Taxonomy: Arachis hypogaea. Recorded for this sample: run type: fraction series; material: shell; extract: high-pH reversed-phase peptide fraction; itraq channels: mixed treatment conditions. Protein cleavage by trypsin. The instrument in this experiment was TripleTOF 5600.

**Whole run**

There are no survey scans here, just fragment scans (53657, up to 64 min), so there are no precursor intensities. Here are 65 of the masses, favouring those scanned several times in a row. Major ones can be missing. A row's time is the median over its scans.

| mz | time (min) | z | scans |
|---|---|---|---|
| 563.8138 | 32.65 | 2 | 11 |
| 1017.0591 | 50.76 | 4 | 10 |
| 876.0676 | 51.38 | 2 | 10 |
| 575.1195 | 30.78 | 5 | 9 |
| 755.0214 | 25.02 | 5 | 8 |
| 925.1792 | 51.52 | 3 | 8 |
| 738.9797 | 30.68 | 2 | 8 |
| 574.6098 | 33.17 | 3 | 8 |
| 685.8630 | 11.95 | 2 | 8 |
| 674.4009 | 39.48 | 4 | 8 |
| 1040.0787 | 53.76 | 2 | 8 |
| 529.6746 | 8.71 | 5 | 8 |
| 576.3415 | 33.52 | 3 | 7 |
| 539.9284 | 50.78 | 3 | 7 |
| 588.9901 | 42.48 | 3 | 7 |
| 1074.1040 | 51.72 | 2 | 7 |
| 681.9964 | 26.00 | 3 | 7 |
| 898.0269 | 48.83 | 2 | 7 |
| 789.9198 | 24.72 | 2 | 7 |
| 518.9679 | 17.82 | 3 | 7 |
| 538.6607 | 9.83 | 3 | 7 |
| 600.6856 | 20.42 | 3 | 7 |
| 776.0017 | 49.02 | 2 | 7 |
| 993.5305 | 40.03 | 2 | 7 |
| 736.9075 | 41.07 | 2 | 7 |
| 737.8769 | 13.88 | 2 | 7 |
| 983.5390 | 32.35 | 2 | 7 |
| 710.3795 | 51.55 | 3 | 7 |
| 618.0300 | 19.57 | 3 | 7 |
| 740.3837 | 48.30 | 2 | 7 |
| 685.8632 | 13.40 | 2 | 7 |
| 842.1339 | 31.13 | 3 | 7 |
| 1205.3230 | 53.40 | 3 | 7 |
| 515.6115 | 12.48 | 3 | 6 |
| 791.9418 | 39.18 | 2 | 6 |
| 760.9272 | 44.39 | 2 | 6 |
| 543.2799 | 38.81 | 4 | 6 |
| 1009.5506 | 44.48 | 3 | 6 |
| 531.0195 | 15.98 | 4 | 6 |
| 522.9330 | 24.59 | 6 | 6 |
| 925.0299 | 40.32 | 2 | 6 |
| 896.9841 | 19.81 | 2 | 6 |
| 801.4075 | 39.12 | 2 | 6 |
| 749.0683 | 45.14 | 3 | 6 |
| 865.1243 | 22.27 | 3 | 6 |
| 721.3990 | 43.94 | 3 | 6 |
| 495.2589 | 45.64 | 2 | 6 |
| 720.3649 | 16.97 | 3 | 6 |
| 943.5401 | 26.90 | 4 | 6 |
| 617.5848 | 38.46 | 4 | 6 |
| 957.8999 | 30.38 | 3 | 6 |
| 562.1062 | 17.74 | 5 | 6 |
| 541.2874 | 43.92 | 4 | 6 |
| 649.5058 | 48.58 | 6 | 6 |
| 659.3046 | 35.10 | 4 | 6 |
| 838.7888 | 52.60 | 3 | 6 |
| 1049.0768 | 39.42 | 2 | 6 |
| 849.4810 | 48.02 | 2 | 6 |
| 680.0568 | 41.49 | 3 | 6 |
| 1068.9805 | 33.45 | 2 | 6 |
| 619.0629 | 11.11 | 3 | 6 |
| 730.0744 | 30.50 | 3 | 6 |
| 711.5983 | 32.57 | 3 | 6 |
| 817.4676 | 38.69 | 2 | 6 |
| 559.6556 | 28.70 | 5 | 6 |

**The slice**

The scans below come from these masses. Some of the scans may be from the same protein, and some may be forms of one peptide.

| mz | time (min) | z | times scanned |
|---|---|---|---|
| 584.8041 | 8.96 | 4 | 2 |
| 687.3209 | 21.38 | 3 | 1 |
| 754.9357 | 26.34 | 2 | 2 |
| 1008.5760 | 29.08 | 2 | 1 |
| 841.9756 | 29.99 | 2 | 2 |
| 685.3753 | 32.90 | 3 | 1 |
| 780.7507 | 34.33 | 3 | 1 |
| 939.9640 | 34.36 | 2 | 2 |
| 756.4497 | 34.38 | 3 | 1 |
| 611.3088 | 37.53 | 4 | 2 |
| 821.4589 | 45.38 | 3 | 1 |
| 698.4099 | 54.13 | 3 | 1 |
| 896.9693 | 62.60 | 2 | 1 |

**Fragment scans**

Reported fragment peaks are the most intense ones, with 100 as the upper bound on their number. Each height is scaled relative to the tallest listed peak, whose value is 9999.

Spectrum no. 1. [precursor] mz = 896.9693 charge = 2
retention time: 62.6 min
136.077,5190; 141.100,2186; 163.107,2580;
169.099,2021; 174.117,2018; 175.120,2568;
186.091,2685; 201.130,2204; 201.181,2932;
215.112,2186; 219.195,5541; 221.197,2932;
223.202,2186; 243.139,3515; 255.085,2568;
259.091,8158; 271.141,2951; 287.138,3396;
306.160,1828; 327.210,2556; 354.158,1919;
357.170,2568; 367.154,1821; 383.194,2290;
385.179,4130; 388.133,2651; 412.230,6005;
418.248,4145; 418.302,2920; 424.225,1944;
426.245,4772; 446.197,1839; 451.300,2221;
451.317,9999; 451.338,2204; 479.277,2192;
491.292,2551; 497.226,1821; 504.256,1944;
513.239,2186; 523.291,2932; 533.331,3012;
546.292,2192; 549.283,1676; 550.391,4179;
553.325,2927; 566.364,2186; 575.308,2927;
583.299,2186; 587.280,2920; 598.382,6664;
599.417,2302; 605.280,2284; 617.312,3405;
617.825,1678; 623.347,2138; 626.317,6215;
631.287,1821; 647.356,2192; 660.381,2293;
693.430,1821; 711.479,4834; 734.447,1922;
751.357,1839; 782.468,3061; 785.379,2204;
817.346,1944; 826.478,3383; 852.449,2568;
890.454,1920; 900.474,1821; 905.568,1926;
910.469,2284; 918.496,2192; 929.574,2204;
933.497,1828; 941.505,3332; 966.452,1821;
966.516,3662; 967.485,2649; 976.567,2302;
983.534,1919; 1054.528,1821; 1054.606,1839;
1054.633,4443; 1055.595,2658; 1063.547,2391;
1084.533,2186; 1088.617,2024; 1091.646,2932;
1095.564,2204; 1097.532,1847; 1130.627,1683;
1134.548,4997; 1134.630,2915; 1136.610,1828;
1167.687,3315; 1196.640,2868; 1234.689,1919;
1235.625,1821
Top hit: no confident match

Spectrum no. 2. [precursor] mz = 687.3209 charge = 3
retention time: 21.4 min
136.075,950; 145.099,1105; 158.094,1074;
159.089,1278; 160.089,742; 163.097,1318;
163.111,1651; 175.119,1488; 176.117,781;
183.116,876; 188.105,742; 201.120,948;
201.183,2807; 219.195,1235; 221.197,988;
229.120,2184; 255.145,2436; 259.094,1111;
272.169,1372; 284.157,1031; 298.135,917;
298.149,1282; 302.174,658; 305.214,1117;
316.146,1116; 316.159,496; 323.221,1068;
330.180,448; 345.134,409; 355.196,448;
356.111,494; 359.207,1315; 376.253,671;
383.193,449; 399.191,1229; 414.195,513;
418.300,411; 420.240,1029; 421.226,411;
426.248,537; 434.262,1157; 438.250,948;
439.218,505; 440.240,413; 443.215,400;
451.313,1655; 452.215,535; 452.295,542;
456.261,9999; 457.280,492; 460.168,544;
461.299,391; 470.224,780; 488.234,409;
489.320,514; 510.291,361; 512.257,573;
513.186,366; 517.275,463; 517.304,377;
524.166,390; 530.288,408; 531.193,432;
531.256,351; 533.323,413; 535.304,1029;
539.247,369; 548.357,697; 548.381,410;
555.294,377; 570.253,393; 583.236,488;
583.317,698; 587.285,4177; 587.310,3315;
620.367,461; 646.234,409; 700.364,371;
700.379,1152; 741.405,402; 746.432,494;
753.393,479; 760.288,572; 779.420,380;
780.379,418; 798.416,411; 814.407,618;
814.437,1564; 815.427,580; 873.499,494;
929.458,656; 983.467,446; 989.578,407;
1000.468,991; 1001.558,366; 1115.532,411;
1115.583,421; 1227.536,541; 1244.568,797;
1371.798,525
Top hit: LDSLTASQEDADNIMPSPR - 99%
Protein: Peroxidase (Ahy_A10g047994, A0A445B449)
Peak labels:
158.09 y1-NH3
175.12 y1
201.12 a2
229.12 b2
255.15 y2-NH3
272.17 y2
298.14 b3-H2O
302.17 SLT internal
316.15 b3
359.21 y3
438.25 y4-H2O
456.26 y4
460.17 SQED internal
530.29 b5
583.32 b6-H2O
587.31 y5
700.38 y6
798.42 b8-H2O
814.44 y7
929.46 y8
983.47 y9-NH3
1115.53 y10
1227.54 y11-NH3
1244.57 y11

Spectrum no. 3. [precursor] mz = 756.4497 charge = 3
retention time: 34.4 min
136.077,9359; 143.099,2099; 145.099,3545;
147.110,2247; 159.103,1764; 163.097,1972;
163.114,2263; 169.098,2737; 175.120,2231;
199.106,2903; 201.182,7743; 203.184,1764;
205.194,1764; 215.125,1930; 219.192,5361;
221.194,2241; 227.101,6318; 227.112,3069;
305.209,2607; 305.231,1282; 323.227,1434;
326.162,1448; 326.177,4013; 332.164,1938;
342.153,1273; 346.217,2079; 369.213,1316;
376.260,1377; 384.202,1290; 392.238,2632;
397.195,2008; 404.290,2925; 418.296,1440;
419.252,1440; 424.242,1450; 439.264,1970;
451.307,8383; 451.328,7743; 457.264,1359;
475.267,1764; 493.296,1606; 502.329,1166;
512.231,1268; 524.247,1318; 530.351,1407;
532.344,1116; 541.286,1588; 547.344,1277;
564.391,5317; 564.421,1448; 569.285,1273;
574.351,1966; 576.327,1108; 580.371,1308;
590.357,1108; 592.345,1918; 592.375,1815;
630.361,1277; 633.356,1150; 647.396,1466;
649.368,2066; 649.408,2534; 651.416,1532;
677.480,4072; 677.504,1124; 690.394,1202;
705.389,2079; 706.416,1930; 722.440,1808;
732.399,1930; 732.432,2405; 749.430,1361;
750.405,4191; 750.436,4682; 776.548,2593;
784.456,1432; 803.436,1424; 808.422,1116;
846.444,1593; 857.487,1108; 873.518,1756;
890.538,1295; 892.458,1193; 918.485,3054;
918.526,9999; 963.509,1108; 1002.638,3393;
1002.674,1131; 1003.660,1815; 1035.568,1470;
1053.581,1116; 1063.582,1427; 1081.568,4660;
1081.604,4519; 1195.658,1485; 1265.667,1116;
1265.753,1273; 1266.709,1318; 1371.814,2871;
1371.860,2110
Top hit: [iTRAQ8plex]-STVGTPAYIAPEVLLK[iTRAQ8plex] - 99%
Protein: non-specific serine/threonine protein kinase (Ahy_B10g102966, A0A444X2Z7)
Peak labels:
136.08 imm(Y)
305.21 tag ion
392.24 b1
451.31 y1
493.30 b2
564.39 y2
574.35 b3-H2O
592.35 b3
649.37 b4
677.48 y3
732.43 b5-H2O
750.44 b5
776.55 y4
918.53 b7
1002.64 y6
1053.58 a8
1063.58 b8-H2O
1081.57 b8

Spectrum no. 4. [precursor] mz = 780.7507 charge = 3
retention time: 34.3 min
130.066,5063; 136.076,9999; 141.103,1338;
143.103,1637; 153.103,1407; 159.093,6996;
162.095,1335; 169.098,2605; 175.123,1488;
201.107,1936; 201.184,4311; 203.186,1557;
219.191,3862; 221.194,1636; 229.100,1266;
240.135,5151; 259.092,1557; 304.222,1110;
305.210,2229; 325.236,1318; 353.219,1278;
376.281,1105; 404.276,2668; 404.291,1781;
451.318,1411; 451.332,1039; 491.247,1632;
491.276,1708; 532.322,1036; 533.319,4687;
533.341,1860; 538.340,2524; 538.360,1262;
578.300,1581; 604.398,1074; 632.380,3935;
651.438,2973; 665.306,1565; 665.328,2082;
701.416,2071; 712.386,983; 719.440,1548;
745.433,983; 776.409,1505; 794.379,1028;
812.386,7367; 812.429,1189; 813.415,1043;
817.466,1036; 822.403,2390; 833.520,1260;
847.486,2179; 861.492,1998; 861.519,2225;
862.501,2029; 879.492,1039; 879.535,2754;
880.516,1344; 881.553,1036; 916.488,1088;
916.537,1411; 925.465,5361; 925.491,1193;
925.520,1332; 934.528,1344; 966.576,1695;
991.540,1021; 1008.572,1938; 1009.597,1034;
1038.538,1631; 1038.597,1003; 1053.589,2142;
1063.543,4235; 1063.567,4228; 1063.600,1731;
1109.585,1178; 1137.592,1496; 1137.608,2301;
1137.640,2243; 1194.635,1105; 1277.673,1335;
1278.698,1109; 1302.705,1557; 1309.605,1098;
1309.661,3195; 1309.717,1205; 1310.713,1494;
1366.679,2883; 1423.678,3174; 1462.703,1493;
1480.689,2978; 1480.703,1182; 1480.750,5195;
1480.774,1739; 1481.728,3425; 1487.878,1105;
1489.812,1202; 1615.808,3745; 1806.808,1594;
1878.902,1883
Top hit: [iTRAQ8plex]-VEVSQSEPAAILFSSGTTGR - 99%
Protein: 4-coumarate--CoA ligase-like (Ahy_A08g041244, A0A445C247)
Peak labels:
240.14 PAA internal
305.21 tag ion
353.22 PAAI internal
376.28 a1
404.28 b1
491.25 y5
533.32 b2
578.30 y6
604.40 a3
632.38 b3
665.33 y7
701.42 b4-H2O
794.38 y8-H2O
812.39 y8
847.49 b5
916.49 b6-H2O
925.47 y9
934.53 b6
1038.54 y10
1063.57 b7
1109.59 y11
1277.67 y13
1302.71 b10
Probable second peptide in the scan: [iTRAQ8plex]-RAETVFEGDGGGYYAWSSPMLSK[iTRAQ8plex] (4+, m/z 779.89): y1 451.32, b6 1008.57, y7 1053.59, b7 1137.61, b8 1194.64, b9 1309.66, b10 1366.68

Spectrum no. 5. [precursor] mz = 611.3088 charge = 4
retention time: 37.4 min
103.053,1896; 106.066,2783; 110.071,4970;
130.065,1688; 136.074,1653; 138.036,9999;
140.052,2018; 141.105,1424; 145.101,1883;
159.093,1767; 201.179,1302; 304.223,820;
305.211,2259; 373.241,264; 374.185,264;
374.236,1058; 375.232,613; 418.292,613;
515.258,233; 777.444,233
Top hit: unidentified

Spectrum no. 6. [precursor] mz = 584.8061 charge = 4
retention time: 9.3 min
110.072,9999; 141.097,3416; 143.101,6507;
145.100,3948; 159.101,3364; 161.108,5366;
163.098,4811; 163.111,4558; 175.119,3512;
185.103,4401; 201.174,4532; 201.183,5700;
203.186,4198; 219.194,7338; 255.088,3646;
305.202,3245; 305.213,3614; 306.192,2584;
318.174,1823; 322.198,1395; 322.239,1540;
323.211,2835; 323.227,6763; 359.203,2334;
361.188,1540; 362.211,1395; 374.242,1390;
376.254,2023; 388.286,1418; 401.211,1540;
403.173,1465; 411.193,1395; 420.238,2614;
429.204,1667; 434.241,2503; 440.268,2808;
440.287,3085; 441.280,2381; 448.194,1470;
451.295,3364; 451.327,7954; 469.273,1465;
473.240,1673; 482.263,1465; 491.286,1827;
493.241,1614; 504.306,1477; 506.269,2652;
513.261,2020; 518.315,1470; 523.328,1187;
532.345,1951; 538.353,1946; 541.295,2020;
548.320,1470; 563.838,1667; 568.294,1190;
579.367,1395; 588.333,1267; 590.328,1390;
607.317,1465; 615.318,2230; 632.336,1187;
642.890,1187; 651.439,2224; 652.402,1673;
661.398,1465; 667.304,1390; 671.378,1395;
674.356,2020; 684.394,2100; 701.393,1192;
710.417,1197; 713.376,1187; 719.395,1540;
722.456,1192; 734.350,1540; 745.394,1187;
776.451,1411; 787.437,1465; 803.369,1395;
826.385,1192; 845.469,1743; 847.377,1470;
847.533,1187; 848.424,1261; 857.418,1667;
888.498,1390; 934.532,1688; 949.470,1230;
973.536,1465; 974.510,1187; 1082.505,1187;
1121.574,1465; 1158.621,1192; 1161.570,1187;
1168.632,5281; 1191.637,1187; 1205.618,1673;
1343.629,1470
Top hit: unidentified

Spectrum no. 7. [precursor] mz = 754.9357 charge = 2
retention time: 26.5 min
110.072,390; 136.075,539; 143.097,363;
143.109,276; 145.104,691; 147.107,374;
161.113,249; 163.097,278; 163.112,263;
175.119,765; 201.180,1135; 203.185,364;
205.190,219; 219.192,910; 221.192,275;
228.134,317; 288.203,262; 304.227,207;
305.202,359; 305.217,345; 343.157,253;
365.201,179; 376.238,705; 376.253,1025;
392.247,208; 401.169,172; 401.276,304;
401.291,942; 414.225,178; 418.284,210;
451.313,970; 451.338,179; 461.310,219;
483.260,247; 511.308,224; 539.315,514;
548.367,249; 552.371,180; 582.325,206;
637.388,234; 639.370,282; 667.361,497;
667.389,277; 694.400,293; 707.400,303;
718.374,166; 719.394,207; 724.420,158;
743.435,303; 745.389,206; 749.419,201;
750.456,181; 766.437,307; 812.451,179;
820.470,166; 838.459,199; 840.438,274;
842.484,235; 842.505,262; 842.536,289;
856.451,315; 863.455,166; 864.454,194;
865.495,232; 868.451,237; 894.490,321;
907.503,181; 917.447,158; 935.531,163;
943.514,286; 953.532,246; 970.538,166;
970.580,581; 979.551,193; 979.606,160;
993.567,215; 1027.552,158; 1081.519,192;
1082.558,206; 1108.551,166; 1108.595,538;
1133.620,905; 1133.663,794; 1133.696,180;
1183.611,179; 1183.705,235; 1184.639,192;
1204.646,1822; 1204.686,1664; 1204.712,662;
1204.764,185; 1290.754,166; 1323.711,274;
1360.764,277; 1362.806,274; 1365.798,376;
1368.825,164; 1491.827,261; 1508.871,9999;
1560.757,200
Top hit: [iTRAQ8plex]-AYQVQVDLLR - 99%
Protein: Bifunctional fucokinase/fucose pyrophosphorylase (Ahy_B06g081514, A0A444YLC5)
Peak labels:
136.08 imm(Y)
175.12 y1
288.20 y2
376.25 b1
401.29 y3
511.31 a2
539.32 b2
639.37 a3
667.36 b3
743.44 y6
749.42 b4-NH3
766.44 b4
842.51 y7
894.49 b5
953.53 y8-NH3
970.58 y8
993.57 b6
1108.60 b7
1133.62 y9
1204.65 b8-NH3
1508.87 precursor

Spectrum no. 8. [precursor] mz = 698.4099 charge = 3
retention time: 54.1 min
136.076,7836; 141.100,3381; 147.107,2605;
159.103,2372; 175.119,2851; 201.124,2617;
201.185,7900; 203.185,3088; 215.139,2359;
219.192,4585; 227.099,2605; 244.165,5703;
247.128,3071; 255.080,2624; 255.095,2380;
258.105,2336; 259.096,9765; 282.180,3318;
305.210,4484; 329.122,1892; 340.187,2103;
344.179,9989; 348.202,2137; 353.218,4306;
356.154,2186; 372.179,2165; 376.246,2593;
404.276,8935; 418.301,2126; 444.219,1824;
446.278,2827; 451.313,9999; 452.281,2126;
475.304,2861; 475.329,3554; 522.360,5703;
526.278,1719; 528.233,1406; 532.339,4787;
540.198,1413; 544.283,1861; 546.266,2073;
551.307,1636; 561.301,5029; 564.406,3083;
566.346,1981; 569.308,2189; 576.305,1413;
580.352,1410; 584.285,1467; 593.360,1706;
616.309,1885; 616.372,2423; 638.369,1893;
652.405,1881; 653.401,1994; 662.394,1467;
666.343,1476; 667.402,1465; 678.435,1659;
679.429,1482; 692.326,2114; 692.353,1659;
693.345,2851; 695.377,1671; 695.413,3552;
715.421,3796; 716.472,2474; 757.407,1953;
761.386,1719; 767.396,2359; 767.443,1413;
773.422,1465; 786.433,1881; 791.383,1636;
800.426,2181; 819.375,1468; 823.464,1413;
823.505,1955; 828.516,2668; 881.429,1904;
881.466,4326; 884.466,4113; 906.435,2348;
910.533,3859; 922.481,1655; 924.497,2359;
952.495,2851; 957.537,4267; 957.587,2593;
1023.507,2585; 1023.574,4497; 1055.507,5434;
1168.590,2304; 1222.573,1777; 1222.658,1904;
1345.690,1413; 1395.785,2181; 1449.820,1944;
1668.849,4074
Top hit: [iTRAQ8plex]-VPDVIEIISGSDLK[iTRAQ8plex] - 90%
Protein: Uncharacterized protein (Ahy_B06g081140, A0A444YK65)
Peak labels:
305.21 tag ion
404.28 b1
451.31 y1
564.41 y2
616.37 b3
662.39 y3-NH3
679.43 y3
715.42 b4
828.52 b5
910.53 y6
957.54 b6

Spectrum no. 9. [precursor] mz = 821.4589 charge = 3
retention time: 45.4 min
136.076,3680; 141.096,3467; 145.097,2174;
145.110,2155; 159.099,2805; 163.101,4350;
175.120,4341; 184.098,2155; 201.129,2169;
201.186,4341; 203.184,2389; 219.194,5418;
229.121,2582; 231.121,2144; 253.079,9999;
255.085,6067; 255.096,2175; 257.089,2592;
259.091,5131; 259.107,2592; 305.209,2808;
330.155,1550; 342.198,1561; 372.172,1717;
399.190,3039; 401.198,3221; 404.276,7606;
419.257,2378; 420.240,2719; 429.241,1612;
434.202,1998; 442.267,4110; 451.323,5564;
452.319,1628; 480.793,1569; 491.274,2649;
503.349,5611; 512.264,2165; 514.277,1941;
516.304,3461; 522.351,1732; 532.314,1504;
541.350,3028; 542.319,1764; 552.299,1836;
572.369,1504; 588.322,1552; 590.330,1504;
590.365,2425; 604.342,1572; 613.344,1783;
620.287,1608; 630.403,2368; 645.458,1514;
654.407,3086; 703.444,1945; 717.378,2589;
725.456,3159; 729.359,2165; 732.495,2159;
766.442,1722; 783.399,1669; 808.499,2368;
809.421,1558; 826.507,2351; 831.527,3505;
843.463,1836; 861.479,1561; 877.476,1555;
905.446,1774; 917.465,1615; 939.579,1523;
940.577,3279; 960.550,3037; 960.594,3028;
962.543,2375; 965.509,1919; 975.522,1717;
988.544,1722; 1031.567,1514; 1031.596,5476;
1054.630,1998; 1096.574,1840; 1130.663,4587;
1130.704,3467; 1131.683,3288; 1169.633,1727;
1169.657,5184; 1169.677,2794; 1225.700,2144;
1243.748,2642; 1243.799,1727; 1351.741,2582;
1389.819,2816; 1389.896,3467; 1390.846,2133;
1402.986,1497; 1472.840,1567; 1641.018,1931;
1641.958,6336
Top hit: [iTRAQ8plex]-HVIATLDAPWVMDSGNK[iTRAQ8plex] - 30%
Protein: Putative plant transposon protein domain-containing protein (Ahy_B09g096782, A0A444XM73), if the peptide is right
Peak labels:
442.27 b1
451.32 y1
541.35 b2
725.46 b4
808.50 b5-H2O
826.51 b5
877.48 b13++
939.58 b6
1054.63 b7

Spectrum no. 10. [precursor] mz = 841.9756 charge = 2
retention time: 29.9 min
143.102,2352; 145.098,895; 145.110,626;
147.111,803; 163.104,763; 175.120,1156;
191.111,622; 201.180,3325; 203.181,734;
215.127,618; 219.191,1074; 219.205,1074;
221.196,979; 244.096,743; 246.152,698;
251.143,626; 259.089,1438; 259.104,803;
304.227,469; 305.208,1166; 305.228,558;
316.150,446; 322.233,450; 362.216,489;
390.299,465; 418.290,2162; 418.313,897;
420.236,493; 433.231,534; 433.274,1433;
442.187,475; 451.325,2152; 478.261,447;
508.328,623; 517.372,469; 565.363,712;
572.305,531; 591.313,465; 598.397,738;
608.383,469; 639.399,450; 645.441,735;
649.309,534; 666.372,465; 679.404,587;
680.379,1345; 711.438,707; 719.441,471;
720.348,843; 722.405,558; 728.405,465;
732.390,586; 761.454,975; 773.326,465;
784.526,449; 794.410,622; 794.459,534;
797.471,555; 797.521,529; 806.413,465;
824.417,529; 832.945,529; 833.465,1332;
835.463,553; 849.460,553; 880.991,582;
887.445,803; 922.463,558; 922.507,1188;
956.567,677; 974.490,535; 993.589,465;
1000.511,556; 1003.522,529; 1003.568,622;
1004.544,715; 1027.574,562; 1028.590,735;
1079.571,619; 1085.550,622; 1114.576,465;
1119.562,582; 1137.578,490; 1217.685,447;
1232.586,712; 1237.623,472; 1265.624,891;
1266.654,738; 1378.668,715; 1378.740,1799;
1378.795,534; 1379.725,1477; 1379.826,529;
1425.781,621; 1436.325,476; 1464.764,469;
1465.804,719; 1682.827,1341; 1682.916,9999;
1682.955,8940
Top hit: [iTRAQ8plex]-LFDNQYFK[iTRAQ8plex] - 90%
Protein: Peroxidase (Ahy_A10g047994, A0A445B449)
Peak labels:
390.30 a1
418.29 b1
451.33 y1
565.36 b2
598.40 y2
680.38 b3
761.45 y3
833.47 precursor-NH3++
922.51 b5
1003.57 y5
1085.55 b6
1265.62 y7

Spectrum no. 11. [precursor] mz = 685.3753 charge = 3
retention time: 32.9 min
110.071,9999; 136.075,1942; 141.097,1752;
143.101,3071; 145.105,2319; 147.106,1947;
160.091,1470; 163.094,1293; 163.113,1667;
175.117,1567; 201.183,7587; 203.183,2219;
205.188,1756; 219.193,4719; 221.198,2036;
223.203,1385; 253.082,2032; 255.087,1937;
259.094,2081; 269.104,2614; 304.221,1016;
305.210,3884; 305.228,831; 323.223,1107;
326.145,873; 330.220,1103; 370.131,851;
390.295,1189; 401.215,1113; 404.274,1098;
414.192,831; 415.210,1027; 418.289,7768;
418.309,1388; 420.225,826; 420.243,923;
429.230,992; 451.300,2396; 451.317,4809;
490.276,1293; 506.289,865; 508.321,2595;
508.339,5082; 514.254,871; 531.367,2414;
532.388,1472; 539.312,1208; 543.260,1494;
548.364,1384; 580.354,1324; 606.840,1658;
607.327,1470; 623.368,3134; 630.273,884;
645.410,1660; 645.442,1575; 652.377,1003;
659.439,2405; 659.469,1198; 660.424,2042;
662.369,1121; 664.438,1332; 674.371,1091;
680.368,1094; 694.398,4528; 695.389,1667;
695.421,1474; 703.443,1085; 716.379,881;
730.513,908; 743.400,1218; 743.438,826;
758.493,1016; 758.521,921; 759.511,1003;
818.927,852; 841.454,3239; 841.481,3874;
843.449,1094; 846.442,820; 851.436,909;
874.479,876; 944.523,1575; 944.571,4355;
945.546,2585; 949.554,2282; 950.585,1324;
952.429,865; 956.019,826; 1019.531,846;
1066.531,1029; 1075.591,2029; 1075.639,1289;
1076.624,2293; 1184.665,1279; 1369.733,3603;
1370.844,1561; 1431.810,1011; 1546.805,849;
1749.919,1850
Top hit: [iTRAQ8plex]-ILQVADMHFADGK[iTRAQ8plex] at M+1 - 85%
Protein: Calcineurin-like phosphoesterase domain-containing protein (Ahy_B06g081635, A0A444YLN6)
Peak labels:
110.07 imm(H)
305.21 tag ion
390.30 a1
418.29 b1
451.32 y1
508.34 y2
606.84 b8++
623.37 y3
659.44 b3
680.37 b9++
694.40 y4
730.51 a4
758.52 b4
841.48 y5
944.57 b6
1075.59 b7

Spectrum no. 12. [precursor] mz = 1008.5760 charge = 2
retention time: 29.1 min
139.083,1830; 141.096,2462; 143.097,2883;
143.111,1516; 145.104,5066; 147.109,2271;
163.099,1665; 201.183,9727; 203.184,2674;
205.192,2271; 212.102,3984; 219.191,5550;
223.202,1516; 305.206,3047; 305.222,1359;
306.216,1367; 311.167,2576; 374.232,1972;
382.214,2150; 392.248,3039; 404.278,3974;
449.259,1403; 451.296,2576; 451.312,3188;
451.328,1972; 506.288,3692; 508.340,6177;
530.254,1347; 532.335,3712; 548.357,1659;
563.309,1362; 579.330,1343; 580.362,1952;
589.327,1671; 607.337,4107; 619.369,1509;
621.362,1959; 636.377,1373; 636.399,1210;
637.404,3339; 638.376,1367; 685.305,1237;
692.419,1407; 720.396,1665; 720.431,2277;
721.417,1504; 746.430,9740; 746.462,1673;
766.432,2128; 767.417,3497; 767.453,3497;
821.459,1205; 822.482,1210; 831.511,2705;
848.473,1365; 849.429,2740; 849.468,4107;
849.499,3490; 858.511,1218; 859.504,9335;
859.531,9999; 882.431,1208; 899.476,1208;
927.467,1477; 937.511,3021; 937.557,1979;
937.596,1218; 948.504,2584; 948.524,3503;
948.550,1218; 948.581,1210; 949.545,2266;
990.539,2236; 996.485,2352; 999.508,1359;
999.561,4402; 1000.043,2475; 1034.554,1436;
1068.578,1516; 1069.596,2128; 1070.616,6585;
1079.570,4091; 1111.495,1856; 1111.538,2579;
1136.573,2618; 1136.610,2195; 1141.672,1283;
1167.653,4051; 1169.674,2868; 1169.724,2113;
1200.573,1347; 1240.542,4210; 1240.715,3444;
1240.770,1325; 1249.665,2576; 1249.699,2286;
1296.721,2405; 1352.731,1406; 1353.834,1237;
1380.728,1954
Top hit: [iTRAQ8plex]-SGGTIEVMGLMQGK[iTRAQ8plex] - 99%
Protein: MPN domain-containing protein (Ahy_A08g040750, A0A445C072)
Peak labels:
392.25 b1
449.26 b2
451.31 y1
506.29 b3
508.34 y2
589.33 b4-H2O
607.34 b4
619.37 y3-NH3
636.40 y3
720.43 b5
767.45 y4
849.47 b6
937.56 y6
948.52 b7
999.56 precursor-H2O++
1000.04 precursor-NH3++
1068.58 y7
1079.57 b8
1136.61 b9
1167.65 y8
1249.67 b10
1296.72 y9
1352.73 a11
1380.73 b11

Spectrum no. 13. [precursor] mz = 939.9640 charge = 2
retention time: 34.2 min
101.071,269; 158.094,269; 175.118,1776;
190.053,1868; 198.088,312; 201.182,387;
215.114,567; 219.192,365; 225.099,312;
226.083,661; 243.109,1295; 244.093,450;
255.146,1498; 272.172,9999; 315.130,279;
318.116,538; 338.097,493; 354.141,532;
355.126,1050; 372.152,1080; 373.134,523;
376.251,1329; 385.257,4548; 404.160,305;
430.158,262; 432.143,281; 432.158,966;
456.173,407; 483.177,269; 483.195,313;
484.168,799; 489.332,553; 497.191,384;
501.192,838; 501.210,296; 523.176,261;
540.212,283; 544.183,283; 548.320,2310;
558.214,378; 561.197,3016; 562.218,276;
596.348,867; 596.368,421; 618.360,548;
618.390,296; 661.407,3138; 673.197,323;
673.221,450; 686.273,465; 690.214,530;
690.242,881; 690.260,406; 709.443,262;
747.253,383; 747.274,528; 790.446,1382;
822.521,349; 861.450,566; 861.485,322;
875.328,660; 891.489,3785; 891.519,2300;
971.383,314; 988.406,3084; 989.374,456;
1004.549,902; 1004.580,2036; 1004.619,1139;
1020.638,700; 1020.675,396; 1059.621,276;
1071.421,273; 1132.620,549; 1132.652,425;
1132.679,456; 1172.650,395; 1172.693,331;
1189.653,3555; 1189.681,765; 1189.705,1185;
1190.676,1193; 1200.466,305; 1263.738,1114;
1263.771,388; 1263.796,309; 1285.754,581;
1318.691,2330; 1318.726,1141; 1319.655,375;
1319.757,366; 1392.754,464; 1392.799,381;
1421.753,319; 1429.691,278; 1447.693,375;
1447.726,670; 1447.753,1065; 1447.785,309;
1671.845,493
Top hit: [Acetyl]-M[Oxidation]QNEEGQITELYIPR - 99%
Protein: 60S ribosomal protein (Ahy_B04g073624, A0A444ZQS8)
Peak labels:
101.07 imm(Q)
158.09 y1-NH3
175.12 y1
190.05 b1
215.11 QN-CO internal
226.08 NE-H2O internal
243.11 QN internal
244.09 NE internal
255.15 y2-NH3
272.17 y2
315.13 EGQ internal
318.12 b2
354.14 QNE-H2O internal
355.13 NEE-H2O internal
372.15 QNE internal
373.13 NEE internal
385.26 y3
404.16 a3
430.16 NEEG internal
432.16 b3
501.19 QNEE internal
548.32 y4
561.20 b4
661.41 y5
673.22 b5-NH3
690.24 b5
747.25 b6
790.45 y6
875.33 b7
891.49 y7
971.38 b8-NH3
988.41 b8
1004.58 y8
1071.42 b9-H2O
1132.65 y9
1172.65 y10-NH3
1189.65 y10
1200.47 b10-H2O
1318.69 y11
1447.75 y12
1671.85 y14-H2O

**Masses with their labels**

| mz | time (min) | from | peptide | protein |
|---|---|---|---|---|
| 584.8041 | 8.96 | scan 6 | no label | - |
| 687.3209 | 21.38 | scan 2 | LDSLTASQEDADNIMPSPR | Peroxidase (A0A445B449) |
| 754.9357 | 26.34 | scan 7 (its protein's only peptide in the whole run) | [iTRAQ8plex]-AYQVQVDLLR | Bifunctional fucokinase/fucose pyrophosphorylase (A0A444YLC5) (rests on one peptide) |
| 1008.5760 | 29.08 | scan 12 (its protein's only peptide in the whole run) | [iTRAQ8plex]-SGGTIEVMGLMQGK[iTRAQ8plex] | MPN domain-containing protein (A0A445C072) (rests on one peptide) |
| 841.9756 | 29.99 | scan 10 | [iTRAQ8plex]-LFDNQYFK[iTRAQ8plex] | Peroxidase (A0A445B449) |
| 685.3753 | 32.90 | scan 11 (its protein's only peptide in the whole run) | [iTRAQ8plex]-ILQVADMHFADGK[iTRAQ8plex] at M+1 | Calcineurin-like phosphoesterase domain-containing protein (A0A444YLN6) (rests on one peptide) |
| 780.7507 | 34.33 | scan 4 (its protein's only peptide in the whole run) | [iTRAQ8plex]-VEVSQSEPAAILFSSGTTGR | 4-coumarate--CoA ligase-like (A0A445C247) (rests on one peptide) |
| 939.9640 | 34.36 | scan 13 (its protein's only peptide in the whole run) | [Acetyl]-M[Oxidation]QNEEGQITELYIPR | 60S ribosomal protein (A0A444ZQS8) (rests on one peptide) |
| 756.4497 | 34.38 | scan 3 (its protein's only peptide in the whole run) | [iTRAQ8plex]-STVGTPAYIAPEVLLK[iTRAQ8plex] | non-specific serine/threonine protein kinase (A0A444X2Z7) (rests on one peptide) |
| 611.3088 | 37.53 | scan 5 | no label | - |
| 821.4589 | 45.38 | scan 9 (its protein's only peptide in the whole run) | [iTRAQ8plex]-HVIATLDAPWVMDSGNK[iTRAQ8plex] (only a guess) | Putative plant transposon protein domain-containing protein (A0A444XM73), if the peptide is right (rests on one peptide) |
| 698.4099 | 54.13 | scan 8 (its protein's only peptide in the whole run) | [iTRAQ8plex]-VPDVIEIISGSDLK[iTRAQ8plex] | Uncharacterized protein (A0A444YK65) (rests on one peptide) |
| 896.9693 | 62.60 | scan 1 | no label | - |

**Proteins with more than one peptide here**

- Scans 2 and 10: 2 peptides of Peroxidase (Ahy_A10g047994, A0A445B449). These scans cover residues 149-167 and 251-258 of its 344 residues.